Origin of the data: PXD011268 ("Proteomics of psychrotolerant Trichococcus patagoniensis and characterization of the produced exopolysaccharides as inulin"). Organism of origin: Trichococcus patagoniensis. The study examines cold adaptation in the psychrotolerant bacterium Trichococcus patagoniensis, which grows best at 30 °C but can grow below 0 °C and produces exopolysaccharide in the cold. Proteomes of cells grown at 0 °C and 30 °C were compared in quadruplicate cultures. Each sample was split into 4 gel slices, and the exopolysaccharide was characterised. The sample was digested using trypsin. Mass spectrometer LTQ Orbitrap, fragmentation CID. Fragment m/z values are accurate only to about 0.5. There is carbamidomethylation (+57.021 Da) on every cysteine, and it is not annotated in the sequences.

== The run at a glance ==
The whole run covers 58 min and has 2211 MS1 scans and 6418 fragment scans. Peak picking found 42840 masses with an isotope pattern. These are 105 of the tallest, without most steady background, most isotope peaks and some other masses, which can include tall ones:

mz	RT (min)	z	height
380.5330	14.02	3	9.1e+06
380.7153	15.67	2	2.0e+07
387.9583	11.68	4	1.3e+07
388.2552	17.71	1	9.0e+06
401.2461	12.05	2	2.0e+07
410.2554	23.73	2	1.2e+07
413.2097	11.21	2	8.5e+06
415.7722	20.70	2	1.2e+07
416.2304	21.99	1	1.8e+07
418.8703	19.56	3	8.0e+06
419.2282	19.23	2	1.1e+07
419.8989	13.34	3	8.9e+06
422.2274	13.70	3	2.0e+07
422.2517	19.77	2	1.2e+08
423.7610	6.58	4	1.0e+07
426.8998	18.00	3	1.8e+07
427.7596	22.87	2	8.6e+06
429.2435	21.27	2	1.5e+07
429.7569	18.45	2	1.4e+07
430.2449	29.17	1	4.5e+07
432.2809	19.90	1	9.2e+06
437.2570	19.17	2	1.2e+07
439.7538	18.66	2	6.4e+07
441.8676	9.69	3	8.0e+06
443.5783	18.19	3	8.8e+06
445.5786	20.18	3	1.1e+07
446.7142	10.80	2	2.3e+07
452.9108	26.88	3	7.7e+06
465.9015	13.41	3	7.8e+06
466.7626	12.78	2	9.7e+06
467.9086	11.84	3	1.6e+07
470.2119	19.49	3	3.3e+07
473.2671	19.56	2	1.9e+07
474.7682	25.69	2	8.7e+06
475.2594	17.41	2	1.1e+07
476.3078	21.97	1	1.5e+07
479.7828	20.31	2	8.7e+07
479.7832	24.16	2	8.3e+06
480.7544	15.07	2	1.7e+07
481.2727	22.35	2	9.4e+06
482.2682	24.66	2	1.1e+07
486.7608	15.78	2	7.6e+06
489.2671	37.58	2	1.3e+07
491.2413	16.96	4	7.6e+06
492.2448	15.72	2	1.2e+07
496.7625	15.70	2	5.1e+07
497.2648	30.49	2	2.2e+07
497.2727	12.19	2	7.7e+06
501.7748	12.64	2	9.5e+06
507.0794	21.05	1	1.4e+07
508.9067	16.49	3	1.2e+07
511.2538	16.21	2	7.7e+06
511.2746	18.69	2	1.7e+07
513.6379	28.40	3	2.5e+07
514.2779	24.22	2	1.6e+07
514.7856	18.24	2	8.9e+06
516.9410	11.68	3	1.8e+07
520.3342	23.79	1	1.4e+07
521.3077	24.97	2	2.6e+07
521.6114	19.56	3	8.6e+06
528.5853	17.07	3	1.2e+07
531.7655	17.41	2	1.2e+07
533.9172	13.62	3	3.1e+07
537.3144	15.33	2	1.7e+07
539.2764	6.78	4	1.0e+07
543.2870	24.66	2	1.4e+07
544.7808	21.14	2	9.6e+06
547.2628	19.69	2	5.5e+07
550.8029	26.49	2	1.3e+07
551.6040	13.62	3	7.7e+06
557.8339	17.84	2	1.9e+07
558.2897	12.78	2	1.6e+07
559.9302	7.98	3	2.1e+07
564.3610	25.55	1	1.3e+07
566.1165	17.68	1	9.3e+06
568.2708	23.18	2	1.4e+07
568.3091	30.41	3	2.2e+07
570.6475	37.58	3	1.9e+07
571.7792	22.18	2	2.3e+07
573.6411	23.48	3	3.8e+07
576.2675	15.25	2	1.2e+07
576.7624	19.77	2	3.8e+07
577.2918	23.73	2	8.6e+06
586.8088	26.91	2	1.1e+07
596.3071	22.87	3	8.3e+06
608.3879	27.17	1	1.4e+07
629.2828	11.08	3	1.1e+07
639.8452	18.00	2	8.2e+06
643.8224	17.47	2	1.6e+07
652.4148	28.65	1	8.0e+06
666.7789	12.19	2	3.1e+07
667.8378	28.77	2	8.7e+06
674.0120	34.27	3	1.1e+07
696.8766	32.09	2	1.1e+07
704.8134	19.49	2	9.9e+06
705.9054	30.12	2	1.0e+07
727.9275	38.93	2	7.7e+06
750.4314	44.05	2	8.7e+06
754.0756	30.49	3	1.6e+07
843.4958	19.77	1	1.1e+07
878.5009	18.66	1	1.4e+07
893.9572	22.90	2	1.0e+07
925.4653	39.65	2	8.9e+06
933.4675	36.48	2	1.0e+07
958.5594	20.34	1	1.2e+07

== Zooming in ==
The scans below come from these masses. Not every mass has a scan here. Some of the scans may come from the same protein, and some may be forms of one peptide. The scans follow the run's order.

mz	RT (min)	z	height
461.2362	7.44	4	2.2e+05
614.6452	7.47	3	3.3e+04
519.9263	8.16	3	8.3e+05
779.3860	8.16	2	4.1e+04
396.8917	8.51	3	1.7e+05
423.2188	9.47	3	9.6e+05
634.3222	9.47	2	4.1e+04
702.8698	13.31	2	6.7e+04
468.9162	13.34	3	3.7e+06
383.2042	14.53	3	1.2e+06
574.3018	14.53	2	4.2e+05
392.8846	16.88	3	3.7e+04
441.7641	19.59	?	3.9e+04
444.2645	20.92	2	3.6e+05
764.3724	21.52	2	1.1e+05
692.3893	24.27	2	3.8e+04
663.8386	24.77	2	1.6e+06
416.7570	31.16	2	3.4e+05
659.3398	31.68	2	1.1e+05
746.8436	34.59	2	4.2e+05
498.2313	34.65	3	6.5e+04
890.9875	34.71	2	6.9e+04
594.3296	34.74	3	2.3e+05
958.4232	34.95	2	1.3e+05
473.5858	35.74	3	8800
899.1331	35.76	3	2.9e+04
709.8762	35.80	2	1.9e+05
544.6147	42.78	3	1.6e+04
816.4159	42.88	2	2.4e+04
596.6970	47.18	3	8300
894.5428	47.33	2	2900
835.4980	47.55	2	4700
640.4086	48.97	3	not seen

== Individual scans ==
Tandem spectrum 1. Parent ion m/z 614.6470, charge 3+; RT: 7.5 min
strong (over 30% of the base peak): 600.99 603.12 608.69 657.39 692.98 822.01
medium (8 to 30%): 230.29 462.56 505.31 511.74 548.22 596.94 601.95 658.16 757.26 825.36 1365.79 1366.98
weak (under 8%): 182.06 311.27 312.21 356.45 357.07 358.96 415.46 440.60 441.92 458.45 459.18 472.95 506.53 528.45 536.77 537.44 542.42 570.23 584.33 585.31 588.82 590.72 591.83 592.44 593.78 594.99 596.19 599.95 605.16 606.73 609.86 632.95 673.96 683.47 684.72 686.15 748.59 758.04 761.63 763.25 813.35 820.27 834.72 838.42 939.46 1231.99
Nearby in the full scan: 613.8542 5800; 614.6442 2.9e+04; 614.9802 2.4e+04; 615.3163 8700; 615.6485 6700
Possible identities: {"QAEEAIKQNQQDRQR": "99%"}
Protein: DNA polymerase III PolC-type (polC, A0A2T5IK89)
Explained peaks: b2-H2O = 182.06, y3^2 = 230.29, b3-NH3 = 312.21, y3 = 459.18, y11^3 = 462.56, y7^2 = 472.95, y12^3 = 505.31, y8^2 = 536.77, y13^3 = 548.22, y9^2 = 600.99, precursor-H2O^3 = 608.69, y10^2 = 657.39, y11^2 = 692.98, y12^2 = 757.26, y13^2 = 822.01, b14-H2O^2 = 825.36, b12-H2O = 1365.79

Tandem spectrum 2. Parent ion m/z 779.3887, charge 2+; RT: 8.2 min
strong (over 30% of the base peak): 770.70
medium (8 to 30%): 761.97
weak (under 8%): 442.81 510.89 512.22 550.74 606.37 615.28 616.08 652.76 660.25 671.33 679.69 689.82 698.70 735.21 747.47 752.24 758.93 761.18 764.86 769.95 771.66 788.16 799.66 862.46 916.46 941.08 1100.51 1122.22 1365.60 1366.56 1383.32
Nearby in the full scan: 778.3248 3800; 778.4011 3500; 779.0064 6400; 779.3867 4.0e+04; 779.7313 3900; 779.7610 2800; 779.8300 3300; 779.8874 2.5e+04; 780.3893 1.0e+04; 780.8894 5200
Possible identities: {"QAEEAIKQNQQDR": "99%"}
Protein: DNA polymerase III PolC-type (polC, A0A2T5IK89)
Explained peaks: b5-NH3 = 512.22, y9^2 = 550.74, y10^2 = 615.28, y5 = 660.25, b7-H2O = 752.24, precursor-H2O^2 = 770.70, y6 = 788.16, y7 = 916.46, b12-H2O = 1365.60, b12 = 1383.32

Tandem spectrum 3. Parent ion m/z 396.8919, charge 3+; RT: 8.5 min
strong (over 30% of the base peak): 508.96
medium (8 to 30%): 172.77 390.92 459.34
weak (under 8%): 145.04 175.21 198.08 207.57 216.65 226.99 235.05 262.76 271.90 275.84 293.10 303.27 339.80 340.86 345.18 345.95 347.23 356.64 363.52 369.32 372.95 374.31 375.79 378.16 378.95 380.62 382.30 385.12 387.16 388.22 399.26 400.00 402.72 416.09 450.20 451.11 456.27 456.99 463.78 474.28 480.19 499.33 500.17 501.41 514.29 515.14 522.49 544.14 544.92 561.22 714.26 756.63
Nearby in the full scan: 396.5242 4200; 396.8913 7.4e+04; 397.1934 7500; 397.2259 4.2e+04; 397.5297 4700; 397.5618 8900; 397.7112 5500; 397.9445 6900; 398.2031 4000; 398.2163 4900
Possible identities: {"TAVLDKEEKR": "99%"}
Protein: Maltose phosphorylase (C8U37_102181, A0A2T5IQI5)
Explained peaks: a2 = 145.04, b2 = 172.77, y3^2 = 216.65, y5^2 = 345.18, b4 = 385.12, precursor-H2O^3 = 390.92, y6^2 = 402.72, y7^2 = 459.34, b5 = 500.17, y8^2 = 508.96

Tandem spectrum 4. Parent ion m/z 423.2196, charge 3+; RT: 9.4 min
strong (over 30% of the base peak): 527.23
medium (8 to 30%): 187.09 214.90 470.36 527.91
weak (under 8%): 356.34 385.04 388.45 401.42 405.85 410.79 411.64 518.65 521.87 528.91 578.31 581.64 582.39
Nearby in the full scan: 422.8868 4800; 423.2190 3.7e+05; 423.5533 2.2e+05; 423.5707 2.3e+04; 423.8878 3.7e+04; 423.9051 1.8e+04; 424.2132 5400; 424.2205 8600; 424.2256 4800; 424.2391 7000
Possible identities: {"DVNEVAHAERK": "90%"}
Protein: DNA polymerase III PolC-type (polC, A0A2T5IK89)
Explained peaks: a2 = 187.09, b2 = 214.90, y6^2 = 356.34, y7^2 = 405.85, y8^2 = 470.36, y9^2 = 527.23

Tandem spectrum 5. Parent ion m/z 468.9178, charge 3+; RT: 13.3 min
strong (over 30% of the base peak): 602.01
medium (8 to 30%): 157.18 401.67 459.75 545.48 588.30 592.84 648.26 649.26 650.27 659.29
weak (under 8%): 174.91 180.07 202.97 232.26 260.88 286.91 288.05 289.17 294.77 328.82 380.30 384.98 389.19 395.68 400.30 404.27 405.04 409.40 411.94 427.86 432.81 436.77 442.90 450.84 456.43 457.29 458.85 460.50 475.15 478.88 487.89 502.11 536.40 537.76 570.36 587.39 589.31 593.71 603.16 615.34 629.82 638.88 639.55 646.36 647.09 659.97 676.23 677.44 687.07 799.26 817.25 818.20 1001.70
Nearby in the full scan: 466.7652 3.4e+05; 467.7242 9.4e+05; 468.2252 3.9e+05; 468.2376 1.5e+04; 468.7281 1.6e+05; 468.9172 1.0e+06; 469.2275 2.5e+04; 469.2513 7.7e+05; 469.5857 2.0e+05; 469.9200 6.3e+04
Possible identities: {"SDLDRTELAKEK": "99%"}
Protein: Leucine--tRNA ligase (leuS, A0A2T5IKM5)
Explained peaks: a2 = 174.91, b2 = 202.97, y10^3 = 401.67, y4 = 475.15, y8^2 = 487.89, y9^2 = 545.48, y5 = 588.30, y5 M+1 = 589.31, y10-H2O^2 = 592.84, y10^2 = 602.01, b11^2 = 629.82, y11^2 = 659.29, b7-H2O = 799.26, b7 = 817.25, b7 M+1 = 818.20

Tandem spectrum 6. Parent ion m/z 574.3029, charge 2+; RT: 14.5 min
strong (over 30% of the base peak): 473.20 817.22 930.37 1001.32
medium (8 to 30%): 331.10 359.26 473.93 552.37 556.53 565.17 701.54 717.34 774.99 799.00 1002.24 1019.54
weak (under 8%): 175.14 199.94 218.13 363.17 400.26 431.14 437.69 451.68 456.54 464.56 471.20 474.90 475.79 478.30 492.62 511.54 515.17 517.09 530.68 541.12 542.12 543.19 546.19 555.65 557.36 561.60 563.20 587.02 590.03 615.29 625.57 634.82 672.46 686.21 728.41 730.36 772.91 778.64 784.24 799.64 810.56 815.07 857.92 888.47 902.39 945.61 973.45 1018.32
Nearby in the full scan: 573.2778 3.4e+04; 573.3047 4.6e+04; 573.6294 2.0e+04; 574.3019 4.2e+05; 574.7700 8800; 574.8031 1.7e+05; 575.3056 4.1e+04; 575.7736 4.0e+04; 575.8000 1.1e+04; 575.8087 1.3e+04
Relative to scan 5, the neutral mass is about 257.14 Da lighter. Shared peaks include that scan's b7. Moved by the same mass, divided by the ion's charge: scan 5's y4 to 218.13 (y2 here), y5 to 331.10 (y3 here), y8^2 to 359.26 (y6^2 here), y10^2 to 473.20 (y8^2 here).
Possible identities: {"SDLDRTELAK": "99%"}
Protein: Leucine--tRNA ligase (leuS, A0A2T5IKM5)
Explained peaks: a2 = 175.14, y2 = 218.13, y3 = 331.10, y6^2 = 359.26, b4 = 431.14, y8^2 = 473.20, y5-H2O = 543.19, precursor-H2O^2 = 565.17, y6 = 717.34, b7 = 817.22, b8 = 930.37, b9 = 1001.32, b9 M+1 = 1002.24

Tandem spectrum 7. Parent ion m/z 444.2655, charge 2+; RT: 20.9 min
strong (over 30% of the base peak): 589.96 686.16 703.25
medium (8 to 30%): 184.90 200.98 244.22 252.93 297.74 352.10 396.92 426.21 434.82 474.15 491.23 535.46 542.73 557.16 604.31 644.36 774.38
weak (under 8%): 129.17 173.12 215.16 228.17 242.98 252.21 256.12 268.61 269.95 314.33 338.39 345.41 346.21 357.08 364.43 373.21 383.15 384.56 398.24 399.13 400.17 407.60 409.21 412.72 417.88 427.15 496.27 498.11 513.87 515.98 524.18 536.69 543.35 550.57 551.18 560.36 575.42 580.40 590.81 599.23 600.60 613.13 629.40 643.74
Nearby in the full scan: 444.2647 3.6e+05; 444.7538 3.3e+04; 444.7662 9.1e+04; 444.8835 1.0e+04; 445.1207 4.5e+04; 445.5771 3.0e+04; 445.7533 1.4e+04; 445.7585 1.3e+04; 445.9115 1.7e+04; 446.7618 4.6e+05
Possible identities: {"LAIVDATGK": "40%"}
Protein: S1 motif domain-containing protein (C8U37_10567, A0A2T5IMY0), if the peptide is right
Explained peaks: b2 = 184.90, a3 = 269.95, y7^2 = 352.10, b4 = 396.92, precursor-H2O^2 = 434.82, y5 = 491.23, y6 = 589.96, y6 M+1 = 590.81, y7-NH3 = 686.16, y7 = 703.25, y8 = 774.38

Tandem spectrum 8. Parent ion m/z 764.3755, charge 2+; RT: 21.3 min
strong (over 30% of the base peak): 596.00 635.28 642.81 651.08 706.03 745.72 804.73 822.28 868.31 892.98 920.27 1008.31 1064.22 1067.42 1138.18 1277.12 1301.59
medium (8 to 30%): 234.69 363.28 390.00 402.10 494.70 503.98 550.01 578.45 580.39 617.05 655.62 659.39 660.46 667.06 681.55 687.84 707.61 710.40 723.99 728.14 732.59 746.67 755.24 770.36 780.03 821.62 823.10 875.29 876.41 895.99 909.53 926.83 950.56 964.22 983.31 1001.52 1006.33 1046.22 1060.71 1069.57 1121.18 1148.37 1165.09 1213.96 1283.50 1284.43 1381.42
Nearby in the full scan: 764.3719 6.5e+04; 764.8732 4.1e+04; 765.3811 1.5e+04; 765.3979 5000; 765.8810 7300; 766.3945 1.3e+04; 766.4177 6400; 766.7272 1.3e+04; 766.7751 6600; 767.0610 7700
Possible identities: {"ILYAM(ox)DVAGNTSEK": "99%"}
Protein: DNA topoisomerase 4 subunit A (parC, A0A2T5IKW7)
Explained peaks: b3 = 390.00, y6-H2O = 617.05, y6 = 635.28, y12^2 = 651.08, y7 = 706.03, y13^2 = 707.61, precursor-H2O^2 = 755.24, b7 = 822.28, b7 M+1 = 823.10, b8-H2O = 875.29, b8-H2O M+1 = 876.41, y9 = 920.27, b10-H2O = 1046.22, b10 = 1064.22, y10 = 1067.42, y11-NH3 = 1121.18, y11 = 1138.18, b11-NH3 = 1148.37, y12 = 1301.59, b13 = 1381.42

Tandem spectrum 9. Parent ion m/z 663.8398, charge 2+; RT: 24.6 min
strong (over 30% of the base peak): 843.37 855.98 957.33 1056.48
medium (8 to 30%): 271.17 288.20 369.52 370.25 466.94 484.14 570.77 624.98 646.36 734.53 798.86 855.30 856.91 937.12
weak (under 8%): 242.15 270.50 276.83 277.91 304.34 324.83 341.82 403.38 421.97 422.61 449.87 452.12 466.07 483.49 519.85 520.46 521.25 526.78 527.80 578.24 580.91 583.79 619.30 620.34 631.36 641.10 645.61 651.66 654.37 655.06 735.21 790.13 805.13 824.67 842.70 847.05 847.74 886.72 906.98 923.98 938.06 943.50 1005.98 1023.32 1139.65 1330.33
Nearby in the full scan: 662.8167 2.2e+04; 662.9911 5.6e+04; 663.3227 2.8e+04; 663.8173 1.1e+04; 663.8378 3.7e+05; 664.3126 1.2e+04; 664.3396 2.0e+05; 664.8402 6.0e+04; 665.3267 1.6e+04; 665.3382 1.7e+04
Possible identities: {"GNVVNPDDIVER": "99%"}
Protein: Leucine--tRNA ligase (leuS, A0A2T5IKM5)
Explained peaks: b3 = 271.17, b4 = 370.25, y3 = 403.38, b5-H2O = 466.07, b5-NH3 = 466.94, b5 = 484.14, y10^2 = 578.24, y5 = 631.36, y7 = 843.37, y8 = 957.33, b10 = 1023.32, y9 = 1056.48

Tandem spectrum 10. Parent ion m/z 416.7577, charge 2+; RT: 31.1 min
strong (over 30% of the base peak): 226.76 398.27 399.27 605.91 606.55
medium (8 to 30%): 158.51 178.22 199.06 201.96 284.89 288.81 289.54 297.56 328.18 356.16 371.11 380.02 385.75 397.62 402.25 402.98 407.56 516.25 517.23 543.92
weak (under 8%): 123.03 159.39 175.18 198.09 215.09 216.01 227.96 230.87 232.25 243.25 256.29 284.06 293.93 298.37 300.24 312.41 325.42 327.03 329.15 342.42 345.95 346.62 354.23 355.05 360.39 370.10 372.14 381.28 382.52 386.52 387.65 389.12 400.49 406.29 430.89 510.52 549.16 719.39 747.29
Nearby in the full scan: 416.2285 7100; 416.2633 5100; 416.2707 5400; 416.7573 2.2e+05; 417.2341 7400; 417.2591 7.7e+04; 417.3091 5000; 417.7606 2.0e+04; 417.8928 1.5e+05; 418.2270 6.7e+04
Possible identities: {"IIGFIGGR": "99%"}
Protein: Penicillin-binding protein (C8U37_109114, A0A2T5IKJ1)
Explained peaks: a2 = 199.06, b2 = 226.76, b3 = 284.06, y3 = 288.81, a4 = 402.98, precursor-H2O^2 = 407.56, b4 = 430.89, b5 = 543.92, y6 = 605.91

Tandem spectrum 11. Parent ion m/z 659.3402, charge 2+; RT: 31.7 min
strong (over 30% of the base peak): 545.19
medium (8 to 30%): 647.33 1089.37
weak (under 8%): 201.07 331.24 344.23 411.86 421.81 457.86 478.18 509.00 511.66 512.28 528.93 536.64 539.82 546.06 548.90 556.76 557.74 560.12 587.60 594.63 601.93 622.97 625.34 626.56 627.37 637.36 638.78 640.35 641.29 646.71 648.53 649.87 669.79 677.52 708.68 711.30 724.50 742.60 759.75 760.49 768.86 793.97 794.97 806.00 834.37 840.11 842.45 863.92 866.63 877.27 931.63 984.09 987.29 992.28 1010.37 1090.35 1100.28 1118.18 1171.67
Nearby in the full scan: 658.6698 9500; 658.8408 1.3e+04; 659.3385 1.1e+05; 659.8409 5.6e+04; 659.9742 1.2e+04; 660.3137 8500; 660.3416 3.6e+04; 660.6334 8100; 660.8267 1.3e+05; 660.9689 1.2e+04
Possible identities: {"DIPDAEQAFIAK": "99%"}
Protein: Maltose phosphorylase (C8U37_102181, A0A2T5IQI5)
Explained peaks: y4 = 478.18, y10^2 = 545.19, y11^2 = 601.93, b6 = 641.29, b8 = 840.11, b9 = 987.29, y9 = 992.28, y10 = 1089.37, y10 M+1 = 1090.35

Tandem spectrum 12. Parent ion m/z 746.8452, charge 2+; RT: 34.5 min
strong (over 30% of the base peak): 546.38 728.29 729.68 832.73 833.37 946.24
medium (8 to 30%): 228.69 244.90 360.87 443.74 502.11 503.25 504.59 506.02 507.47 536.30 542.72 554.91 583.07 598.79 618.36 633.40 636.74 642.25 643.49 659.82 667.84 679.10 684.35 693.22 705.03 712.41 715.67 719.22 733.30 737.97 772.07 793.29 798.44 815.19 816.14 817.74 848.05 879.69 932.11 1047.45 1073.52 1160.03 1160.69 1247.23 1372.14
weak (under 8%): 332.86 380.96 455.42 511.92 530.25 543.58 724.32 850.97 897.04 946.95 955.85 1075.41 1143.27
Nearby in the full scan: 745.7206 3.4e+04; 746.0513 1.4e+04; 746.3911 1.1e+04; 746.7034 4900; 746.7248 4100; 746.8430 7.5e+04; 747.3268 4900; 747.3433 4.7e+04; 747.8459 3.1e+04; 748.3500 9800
Possible identities: {"MNDWLSENGLGEK": "99%"}
Protein: Leucine--tRNA ligase (leuS, A0A2T5IKM5)
Explained peaks: b3 = 360.87, y5 = 503.25, b4-NH3 = 530.25, b5-H2O = 642.25, precursor-H2O^2 = 737.97, y8 = 833.37, y9 = 946.24, b9 = 1047.45, b10-NH3 = 1143.27

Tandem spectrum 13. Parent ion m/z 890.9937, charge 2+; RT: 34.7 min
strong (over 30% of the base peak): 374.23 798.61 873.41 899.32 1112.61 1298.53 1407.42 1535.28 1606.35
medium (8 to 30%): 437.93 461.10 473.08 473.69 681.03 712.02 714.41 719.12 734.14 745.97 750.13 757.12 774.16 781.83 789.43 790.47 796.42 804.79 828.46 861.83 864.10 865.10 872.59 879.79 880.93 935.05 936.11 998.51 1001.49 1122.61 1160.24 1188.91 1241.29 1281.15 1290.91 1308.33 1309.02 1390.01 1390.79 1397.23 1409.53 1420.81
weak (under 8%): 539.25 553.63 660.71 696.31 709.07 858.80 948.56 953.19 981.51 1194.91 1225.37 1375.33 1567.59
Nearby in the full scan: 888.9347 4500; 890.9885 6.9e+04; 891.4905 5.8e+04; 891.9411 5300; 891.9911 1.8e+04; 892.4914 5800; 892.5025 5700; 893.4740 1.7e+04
Possible identities: {"AIQGLGENVANQIVQAR": "99%"}
Protein: DNA polymerase III PolC-type (polC, A0A2T5IK89)
Explained peaks: y3 = 374.23, y4 = 473.08, y6-H2O = 696.31, y6 = 714.41, y15^2 = 798.61, y7 = 828.46, y8 = 899.32, y9-NH3 = 981.51, y9 = 998.51, y10 = 1112.61, y12 = 1298.53, b14-NH3 = 1390.79, b14 = 1407.42

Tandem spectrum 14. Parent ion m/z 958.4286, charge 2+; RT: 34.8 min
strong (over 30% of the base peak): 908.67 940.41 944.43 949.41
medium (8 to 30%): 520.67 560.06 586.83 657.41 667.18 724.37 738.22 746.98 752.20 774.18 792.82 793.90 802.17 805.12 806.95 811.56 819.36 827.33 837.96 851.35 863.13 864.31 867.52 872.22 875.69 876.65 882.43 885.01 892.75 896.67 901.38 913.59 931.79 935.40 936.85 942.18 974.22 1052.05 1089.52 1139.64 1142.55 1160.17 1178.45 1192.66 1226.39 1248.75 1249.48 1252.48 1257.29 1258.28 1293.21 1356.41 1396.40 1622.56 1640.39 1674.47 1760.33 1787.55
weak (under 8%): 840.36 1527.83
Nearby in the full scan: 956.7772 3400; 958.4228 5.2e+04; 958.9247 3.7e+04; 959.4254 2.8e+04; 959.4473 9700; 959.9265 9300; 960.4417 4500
Possible identities: {"SYFYEDGSVGSGYDLEK": "99%"}
Protein: DNA polymerase III PolC-type (polC, A0A2T5IK89)
Explained peaks: y5 = 667.18, y6 = 724.37, y7 = 811.56, b11 = 1192.66, b12 = 1249.48, b14 = 1527.83

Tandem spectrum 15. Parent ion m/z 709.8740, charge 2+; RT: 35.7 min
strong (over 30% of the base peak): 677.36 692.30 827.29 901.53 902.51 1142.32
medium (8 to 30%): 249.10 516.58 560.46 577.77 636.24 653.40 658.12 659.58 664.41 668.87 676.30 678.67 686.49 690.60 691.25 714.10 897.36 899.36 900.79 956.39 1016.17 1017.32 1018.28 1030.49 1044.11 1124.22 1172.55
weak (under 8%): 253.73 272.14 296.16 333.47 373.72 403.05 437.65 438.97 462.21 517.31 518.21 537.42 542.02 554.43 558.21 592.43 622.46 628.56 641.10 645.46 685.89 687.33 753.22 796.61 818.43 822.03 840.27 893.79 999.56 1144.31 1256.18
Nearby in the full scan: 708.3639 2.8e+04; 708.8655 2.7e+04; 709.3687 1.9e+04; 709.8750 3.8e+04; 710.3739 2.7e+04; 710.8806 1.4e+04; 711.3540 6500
Possible identities: {"LYGEELPELVEK": "98%"}
Protein: DNA polymerase III PolC-type (polC, A0A2T5IK89)
Explained peaks: a2 = 249.10, y11^2 = 653.40, y6 = 714.10, y7 = 827.29, y8 = 956.39, b9 = 1044.11, y10 = 1142.32

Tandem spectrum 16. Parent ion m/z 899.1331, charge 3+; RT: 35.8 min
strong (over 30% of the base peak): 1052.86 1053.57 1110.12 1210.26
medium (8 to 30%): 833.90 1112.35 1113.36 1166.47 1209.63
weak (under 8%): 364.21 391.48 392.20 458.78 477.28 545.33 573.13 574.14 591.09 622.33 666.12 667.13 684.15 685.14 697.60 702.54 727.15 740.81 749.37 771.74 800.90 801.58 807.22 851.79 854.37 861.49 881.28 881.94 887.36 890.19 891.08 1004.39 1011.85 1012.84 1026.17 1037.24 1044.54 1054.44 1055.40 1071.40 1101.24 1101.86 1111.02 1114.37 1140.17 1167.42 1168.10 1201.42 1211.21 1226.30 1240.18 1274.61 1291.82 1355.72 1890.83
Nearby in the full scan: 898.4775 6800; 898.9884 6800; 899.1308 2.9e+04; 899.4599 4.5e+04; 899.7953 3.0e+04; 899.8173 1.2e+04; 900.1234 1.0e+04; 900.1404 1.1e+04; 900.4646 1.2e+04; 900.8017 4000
Possible identities: {"IYSINPDILGTDQTHQQPEGIVEK": "99%"}
Protein: Penicillin-binding protein (C8U37_109114, A0A2T5IKJ1)
Explained peaks: b3 = 364.21, b4 = 477.28, y5 = 545.33, y12^2 = 697.60, y19^3 = 702.54, y22^3 = 807.22, y15^2 = 833.90, y18^2 = 1004.39, y19^2 = 1052.86, y20-H2O^2 = 1101.24, y20^2 = 1110.12, y21^2 = 1166.47, y22^2 = 1210.26, y23^2 = 1291.82

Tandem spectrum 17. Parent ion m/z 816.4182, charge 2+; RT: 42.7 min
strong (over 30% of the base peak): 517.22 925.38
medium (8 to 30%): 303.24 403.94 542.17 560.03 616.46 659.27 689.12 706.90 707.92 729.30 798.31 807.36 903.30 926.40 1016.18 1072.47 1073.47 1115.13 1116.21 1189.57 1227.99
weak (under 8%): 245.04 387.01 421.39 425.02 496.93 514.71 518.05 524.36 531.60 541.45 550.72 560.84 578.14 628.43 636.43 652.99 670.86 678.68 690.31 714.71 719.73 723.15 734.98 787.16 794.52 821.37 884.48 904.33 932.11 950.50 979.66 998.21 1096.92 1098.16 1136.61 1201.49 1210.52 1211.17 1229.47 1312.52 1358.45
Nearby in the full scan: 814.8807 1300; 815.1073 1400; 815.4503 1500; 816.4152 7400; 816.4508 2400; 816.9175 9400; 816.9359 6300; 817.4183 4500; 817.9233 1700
Possible identities: {"EGDEEFPVLVITQR": "99%"}
Protein: DNA topoisomerase 4 subunit A (parC, A0A2T5IKW7)
Explained peaks: y2 = 303.24, y3-NH3 = 387.01, y3 = 403.94, y4 = 517.22, y4 M+1 = 518.05, b5-H2O = 542.17, b5 = 560.03, b5 M+1 = 560.84, y5 = 616.46, b6-H2O = 689.12, b6-H2O M+1 = 690.31, b6 = 706.90, b6 M+1 = 707.92, y6 = 729.30, precursor-H2O^2 = 807.36, b8 = 903.30, b8 M+1 = 904.33, y8 = 925.38, y8 M+1 = 926.40, b9-H2O = 998.21, b9 = 1016.18, y9 = 1072.47, y9 M+1 = 1073.47, b10 = 1115.13, b10 M+1 = 1116.21, y10 = 1201.49, b11-H2O = 1210.52

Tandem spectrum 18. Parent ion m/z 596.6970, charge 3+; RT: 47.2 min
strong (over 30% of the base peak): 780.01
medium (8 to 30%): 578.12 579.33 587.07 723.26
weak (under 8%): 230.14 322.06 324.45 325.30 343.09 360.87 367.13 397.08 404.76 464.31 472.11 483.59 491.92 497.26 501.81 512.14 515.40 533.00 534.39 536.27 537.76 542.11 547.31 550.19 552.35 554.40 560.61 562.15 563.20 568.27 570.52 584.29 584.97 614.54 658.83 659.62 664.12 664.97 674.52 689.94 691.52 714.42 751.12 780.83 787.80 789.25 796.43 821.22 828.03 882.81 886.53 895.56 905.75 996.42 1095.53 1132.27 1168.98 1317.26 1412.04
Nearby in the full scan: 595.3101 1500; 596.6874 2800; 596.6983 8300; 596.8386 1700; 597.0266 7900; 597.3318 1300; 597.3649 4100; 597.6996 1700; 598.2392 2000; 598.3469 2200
Possible identities: {"TKLEIANILKAEGFIK": "99%"}
Protein: Small ribosomal subunit protein uS8 (rpsH, A0A2T5IPA9)
Explained peaks: b3 = 343.09, y4 = 464.31, b5-NH3 = 568.27, y12^2 = 658.83, y6 = 664.12, b13^2 = 691.52, y13^2 = 723.26, y14^2 = 780.01, b9 = 996.42

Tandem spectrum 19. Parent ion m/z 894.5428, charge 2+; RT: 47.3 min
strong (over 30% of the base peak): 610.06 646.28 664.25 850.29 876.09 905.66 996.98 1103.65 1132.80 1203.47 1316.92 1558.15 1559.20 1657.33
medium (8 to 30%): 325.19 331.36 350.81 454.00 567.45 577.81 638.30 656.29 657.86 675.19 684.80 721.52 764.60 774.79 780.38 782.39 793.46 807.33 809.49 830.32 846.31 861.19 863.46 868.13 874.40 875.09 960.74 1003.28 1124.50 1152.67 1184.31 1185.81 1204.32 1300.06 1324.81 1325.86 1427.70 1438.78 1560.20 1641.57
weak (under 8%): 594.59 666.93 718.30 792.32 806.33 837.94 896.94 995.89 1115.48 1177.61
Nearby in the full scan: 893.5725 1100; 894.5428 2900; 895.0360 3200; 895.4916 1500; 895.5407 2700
Possible identities: {"TKLEIANILKAEGFIK": "99%"}
Protein: Small ribosomal subunit protein uS8 (rpsH, A0A2T5IPA9)
Explained peaks: b3-H2O = 325.19, b5-H2O = 567.45, b6-H2O = 638.30, b6 = 656.29, y6 = 664.25, y14^2 = 780.38, y7 = 792.32, y8 = 905.66, y10 = 1132.80, b11-H2O = 1177.61, y11-H2O = 1185.81, y11 = 1203.47, y11 M+1 = 1204.32, y12 = 1316.92, b12 = 1324.81, b12 M+1 = 1325.86

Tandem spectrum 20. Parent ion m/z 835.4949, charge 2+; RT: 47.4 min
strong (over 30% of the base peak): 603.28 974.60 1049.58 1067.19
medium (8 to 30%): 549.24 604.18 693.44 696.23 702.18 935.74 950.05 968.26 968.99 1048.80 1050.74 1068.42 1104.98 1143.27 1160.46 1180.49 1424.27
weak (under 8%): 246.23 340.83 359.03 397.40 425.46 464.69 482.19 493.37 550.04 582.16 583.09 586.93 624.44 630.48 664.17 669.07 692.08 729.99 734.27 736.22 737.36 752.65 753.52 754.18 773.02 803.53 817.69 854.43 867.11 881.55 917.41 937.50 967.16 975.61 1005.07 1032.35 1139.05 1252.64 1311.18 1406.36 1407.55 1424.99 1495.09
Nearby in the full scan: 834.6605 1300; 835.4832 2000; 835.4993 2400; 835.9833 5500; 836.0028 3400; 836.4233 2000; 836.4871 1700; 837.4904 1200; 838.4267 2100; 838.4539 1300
Possible identities: {"VLALLGEGNTVPFIAR": "99%"}
Protein: S1 motif domain-containing protein (C8U37_10567, A0A2T5IMY0)
Explained peaks: y3 = 359.03, a5 = 482.19, b6-H2O = 549.24, b6-H2O M+1 = 550.04, y5 = 603.28, y5 M+1 = 604.18, b7 = 696.23, y6 = 702.18, b8 = 753.52, y7 = 803.53, y8 = 917.41, b10 = 968.26, y9 = 974.60, y9 M+1 = 975.61, b11-H2O = 1049.58, b11-H2O M+1 = 1050.74, b11 = 1067.19, y11 = 1160.46, b14-NH3 = 1407.55

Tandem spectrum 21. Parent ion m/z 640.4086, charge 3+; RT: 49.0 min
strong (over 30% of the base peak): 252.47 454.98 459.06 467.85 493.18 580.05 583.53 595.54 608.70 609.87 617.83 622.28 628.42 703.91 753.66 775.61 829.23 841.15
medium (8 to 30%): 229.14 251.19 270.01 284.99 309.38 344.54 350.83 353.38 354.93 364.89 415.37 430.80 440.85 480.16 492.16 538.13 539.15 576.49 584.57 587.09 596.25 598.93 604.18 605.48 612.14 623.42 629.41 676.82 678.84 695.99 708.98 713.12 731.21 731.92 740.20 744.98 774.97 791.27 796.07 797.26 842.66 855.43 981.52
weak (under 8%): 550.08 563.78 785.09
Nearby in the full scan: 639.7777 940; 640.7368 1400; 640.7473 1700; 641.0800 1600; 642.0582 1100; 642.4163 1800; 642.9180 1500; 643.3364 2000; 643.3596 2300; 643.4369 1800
Possible identities: none found

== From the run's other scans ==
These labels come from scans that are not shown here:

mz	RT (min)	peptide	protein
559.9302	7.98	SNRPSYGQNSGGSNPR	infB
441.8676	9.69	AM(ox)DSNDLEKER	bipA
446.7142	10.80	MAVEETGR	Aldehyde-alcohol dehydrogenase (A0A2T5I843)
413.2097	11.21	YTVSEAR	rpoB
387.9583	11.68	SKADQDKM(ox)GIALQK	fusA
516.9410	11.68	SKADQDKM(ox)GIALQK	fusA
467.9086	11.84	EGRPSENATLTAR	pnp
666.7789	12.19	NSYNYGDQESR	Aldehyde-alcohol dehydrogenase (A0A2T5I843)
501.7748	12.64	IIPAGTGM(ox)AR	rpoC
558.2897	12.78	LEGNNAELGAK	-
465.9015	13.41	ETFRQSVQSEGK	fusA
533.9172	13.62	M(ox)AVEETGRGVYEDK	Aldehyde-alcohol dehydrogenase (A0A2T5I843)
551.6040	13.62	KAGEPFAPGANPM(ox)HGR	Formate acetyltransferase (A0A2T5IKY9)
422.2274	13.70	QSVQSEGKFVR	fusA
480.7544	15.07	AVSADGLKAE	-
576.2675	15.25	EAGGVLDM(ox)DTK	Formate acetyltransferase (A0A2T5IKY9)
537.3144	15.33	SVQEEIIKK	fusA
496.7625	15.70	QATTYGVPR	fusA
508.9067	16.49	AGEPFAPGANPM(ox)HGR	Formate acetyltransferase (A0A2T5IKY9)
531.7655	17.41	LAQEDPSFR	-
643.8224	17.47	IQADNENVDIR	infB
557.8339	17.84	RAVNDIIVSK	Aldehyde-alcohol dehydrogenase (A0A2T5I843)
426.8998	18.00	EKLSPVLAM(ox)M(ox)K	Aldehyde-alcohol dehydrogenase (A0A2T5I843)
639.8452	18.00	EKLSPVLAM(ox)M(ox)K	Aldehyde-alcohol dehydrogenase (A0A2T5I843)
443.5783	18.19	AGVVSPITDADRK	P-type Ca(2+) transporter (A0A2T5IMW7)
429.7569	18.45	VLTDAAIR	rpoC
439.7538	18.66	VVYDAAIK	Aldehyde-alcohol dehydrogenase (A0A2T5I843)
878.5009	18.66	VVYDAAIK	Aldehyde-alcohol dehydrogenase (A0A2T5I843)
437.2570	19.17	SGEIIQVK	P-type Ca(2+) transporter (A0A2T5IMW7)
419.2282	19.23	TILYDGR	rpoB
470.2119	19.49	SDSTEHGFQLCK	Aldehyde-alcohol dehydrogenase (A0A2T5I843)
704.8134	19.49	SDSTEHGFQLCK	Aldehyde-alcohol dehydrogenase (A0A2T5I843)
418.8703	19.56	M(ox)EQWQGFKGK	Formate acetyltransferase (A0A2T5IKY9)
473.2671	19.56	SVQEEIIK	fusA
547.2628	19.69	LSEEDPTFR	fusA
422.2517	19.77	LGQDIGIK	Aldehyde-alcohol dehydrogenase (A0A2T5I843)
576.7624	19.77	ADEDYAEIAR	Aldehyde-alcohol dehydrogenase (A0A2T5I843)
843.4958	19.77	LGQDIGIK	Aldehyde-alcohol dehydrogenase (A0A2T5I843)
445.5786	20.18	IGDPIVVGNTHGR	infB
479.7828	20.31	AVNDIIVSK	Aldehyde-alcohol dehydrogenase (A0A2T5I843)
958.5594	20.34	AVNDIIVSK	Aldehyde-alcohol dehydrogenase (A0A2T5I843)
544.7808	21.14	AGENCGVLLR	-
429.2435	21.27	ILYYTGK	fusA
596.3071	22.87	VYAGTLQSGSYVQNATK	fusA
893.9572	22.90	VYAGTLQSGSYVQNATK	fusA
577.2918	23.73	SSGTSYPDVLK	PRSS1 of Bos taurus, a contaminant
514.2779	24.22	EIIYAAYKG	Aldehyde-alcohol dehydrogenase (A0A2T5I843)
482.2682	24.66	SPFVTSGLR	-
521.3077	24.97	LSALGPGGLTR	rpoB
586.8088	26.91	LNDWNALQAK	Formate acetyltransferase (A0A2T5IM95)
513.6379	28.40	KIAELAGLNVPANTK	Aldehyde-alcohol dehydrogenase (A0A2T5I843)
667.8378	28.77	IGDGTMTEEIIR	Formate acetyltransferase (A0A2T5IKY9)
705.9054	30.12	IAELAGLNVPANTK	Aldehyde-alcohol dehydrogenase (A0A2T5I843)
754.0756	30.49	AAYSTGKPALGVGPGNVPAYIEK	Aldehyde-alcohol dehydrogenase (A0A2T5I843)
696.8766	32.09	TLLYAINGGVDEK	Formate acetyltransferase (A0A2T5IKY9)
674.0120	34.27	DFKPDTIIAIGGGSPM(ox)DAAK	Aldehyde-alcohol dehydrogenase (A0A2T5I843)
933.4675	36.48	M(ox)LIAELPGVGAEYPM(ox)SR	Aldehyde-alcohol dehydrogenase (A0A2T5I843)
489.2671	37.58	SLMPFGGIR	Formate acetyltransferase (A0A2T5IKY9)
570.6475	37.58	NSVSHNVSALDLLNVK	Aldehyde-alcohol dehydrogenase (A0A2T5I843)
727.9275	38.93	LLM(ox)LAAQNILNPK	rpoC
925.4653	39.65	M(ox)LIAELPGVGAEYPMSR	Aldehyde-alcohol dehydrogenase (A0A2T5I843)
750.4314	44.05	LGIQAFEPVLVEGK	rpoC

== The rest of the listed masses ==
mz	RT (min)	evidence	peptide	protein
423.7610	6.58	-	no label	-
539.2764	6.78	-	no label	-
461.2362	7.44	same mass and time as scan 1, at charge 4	QAEEAIKQNQQDRQR	polC
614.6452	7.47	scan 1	QAEEAIKQNQQDRQR	polC
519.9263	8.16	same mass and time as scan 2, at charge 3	QAEEAIKQNQQDR	polC
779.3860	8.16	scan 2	QAEEAIKQNQQDR	polC
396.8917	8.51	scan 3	TAVLDKEEKR	Maltose phosphorylase (A0A2T5IQI5)
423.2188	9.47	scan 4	DVNEVAHAERK	polC
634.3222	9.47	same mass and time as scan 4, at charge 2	DVNEVAHAERK	polC
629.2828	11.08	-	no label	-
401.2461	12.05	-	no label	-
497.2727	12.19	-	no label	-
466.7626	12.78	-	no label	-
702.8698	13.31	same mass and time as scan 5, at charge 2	SDLDRTELAKEK	leuS
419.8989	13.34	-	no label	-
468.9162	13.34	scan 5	SDLDRTELAKEK	leuS
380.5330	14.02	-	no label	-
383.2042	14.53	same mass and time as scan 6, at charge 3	SDLDRTELAK	leuS
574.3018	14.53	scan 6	SDLDRTELAK	leuS
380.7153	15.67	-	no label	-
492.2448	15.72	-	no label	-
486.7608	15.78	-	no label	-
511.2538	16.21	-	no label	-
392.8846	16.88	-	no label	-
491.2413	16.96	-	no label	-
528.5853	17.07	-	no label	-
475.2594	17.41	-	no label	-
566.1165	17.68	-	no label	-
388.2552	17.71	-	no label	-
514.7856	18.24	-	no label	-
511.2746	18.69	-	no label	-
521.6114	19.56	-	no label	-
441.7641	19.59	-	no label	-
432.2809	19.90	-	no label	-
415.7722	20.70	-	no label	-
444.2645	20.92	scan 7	LAIVDATGK (only a guess)	S1 motif domain-containing protein (A0A2T5IMY0), if the peptide is right
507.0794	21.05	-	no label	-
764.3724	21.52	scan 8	ILYAM(ox)DVAGNTSEK	parC
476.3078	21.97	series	likely an ethoxylated polymer, in a series with steps of C2H4O	-
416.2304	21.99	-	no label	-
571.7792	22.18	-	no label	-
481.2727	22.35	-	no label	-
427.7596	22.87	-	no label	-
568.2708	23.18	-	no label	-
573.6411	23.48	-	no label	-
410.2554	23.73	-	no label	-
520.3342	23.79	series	likely an ethoxylated polymer, in a series with steps of C2H4O	-
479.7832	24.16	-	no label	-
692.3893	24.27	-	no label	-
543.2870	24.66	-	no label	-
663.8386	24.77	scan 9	GNVVNPDDIVER	leuS
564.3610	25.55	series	likely an ethoxylated polymer, in a series with steps of C2H4O	-
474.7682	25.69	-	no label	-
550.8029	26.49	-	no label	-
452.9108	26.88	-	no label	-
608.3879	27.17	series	likely an ethoxylated polymer, in a series with steps of C2H4O	-
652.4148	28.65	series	likely an ethoxylated polymer, in a series with steps of C2H4O	-
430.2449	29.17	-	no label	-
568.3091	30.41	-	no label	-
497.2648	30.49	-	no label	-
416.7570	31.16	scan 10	IIGFIGGR	Penicillin-binding protein (A0A2T5IKJ1)
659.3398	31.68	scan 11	DIPDAEQAFIAK	Maltose phosphorylase (A0A2T5IQI5)
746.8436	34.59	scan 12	MNDWLSENGLGEK	leuS
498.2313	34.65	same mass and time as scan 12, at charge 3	MNDWLSENGLGEK	leuS
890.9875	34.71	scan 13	AIQGLGENVANQIVQAR	polC
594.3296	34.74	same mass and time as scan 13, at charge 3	AIQGLGENVANQIVQAR	polC
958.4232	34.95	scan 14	SYFYEDGSVGSGYDLEK	polC
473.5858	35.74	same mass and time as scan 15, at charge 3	LYGEELPELVEK	polC
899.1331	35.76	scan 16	IYSINPDILGTDQTHQQPEGIVEK	Penicillin-binding protein (A0A2T5IKJ1)
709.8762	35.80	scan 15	LYGEELPELVEK	polC
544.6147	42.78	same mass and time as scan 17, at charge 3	EGDEEFPVLVITQR	parC
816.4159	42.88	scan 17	EGDEEFPVLVITQR	parC
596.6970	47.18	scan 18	TKLEIANILKAEGFIK	rpsH
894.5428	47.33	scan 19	TKLEIANILKAEGFIK	rpsH
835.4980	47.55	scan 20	VLALLGEGNTVPFIAR	S1 motif domain-containing protein (A0A2T5IMY0)
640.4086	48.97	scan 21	no label	-

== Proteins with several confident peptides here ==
- Scans 1, 2, 4, 13, 14 and 15: 6 peptides of DNA polymerase III PolC-type (polC, A0A2T5IK89). These scans cover residues 192-206, 322-332, 843-854, 924-940 and 1384-1400 of its 1445 residues.
- Scans 3 and 11: 2 peptides of Maltose phosphorylase (C8U37_102181, A0A2T5IQI5). These scans cover residues 14-23 and 267-278 of its 759 residues.
- Scans 5, 6, 9 and 12: 4 peptides of Leucine--tRNA ligase (leuS, A0A2T5IKM5). These scans cover residues 289-300, 394-406 and 582-593 of its 804 residues.
- Scans 8 and 17: 2 peptides of DNA topoisomerase 4 subunit A (parC, A0A2T5IKW7). These scans cover residues 46-59 and 707-720 of its 820 residues.
- Scans 10 and 16: 2 peptides of Penicillin-binding protein (C8U37_109114, A0A2T5IKJ1). These scans cover residues 490-497 and 770-793 of its 913 residues.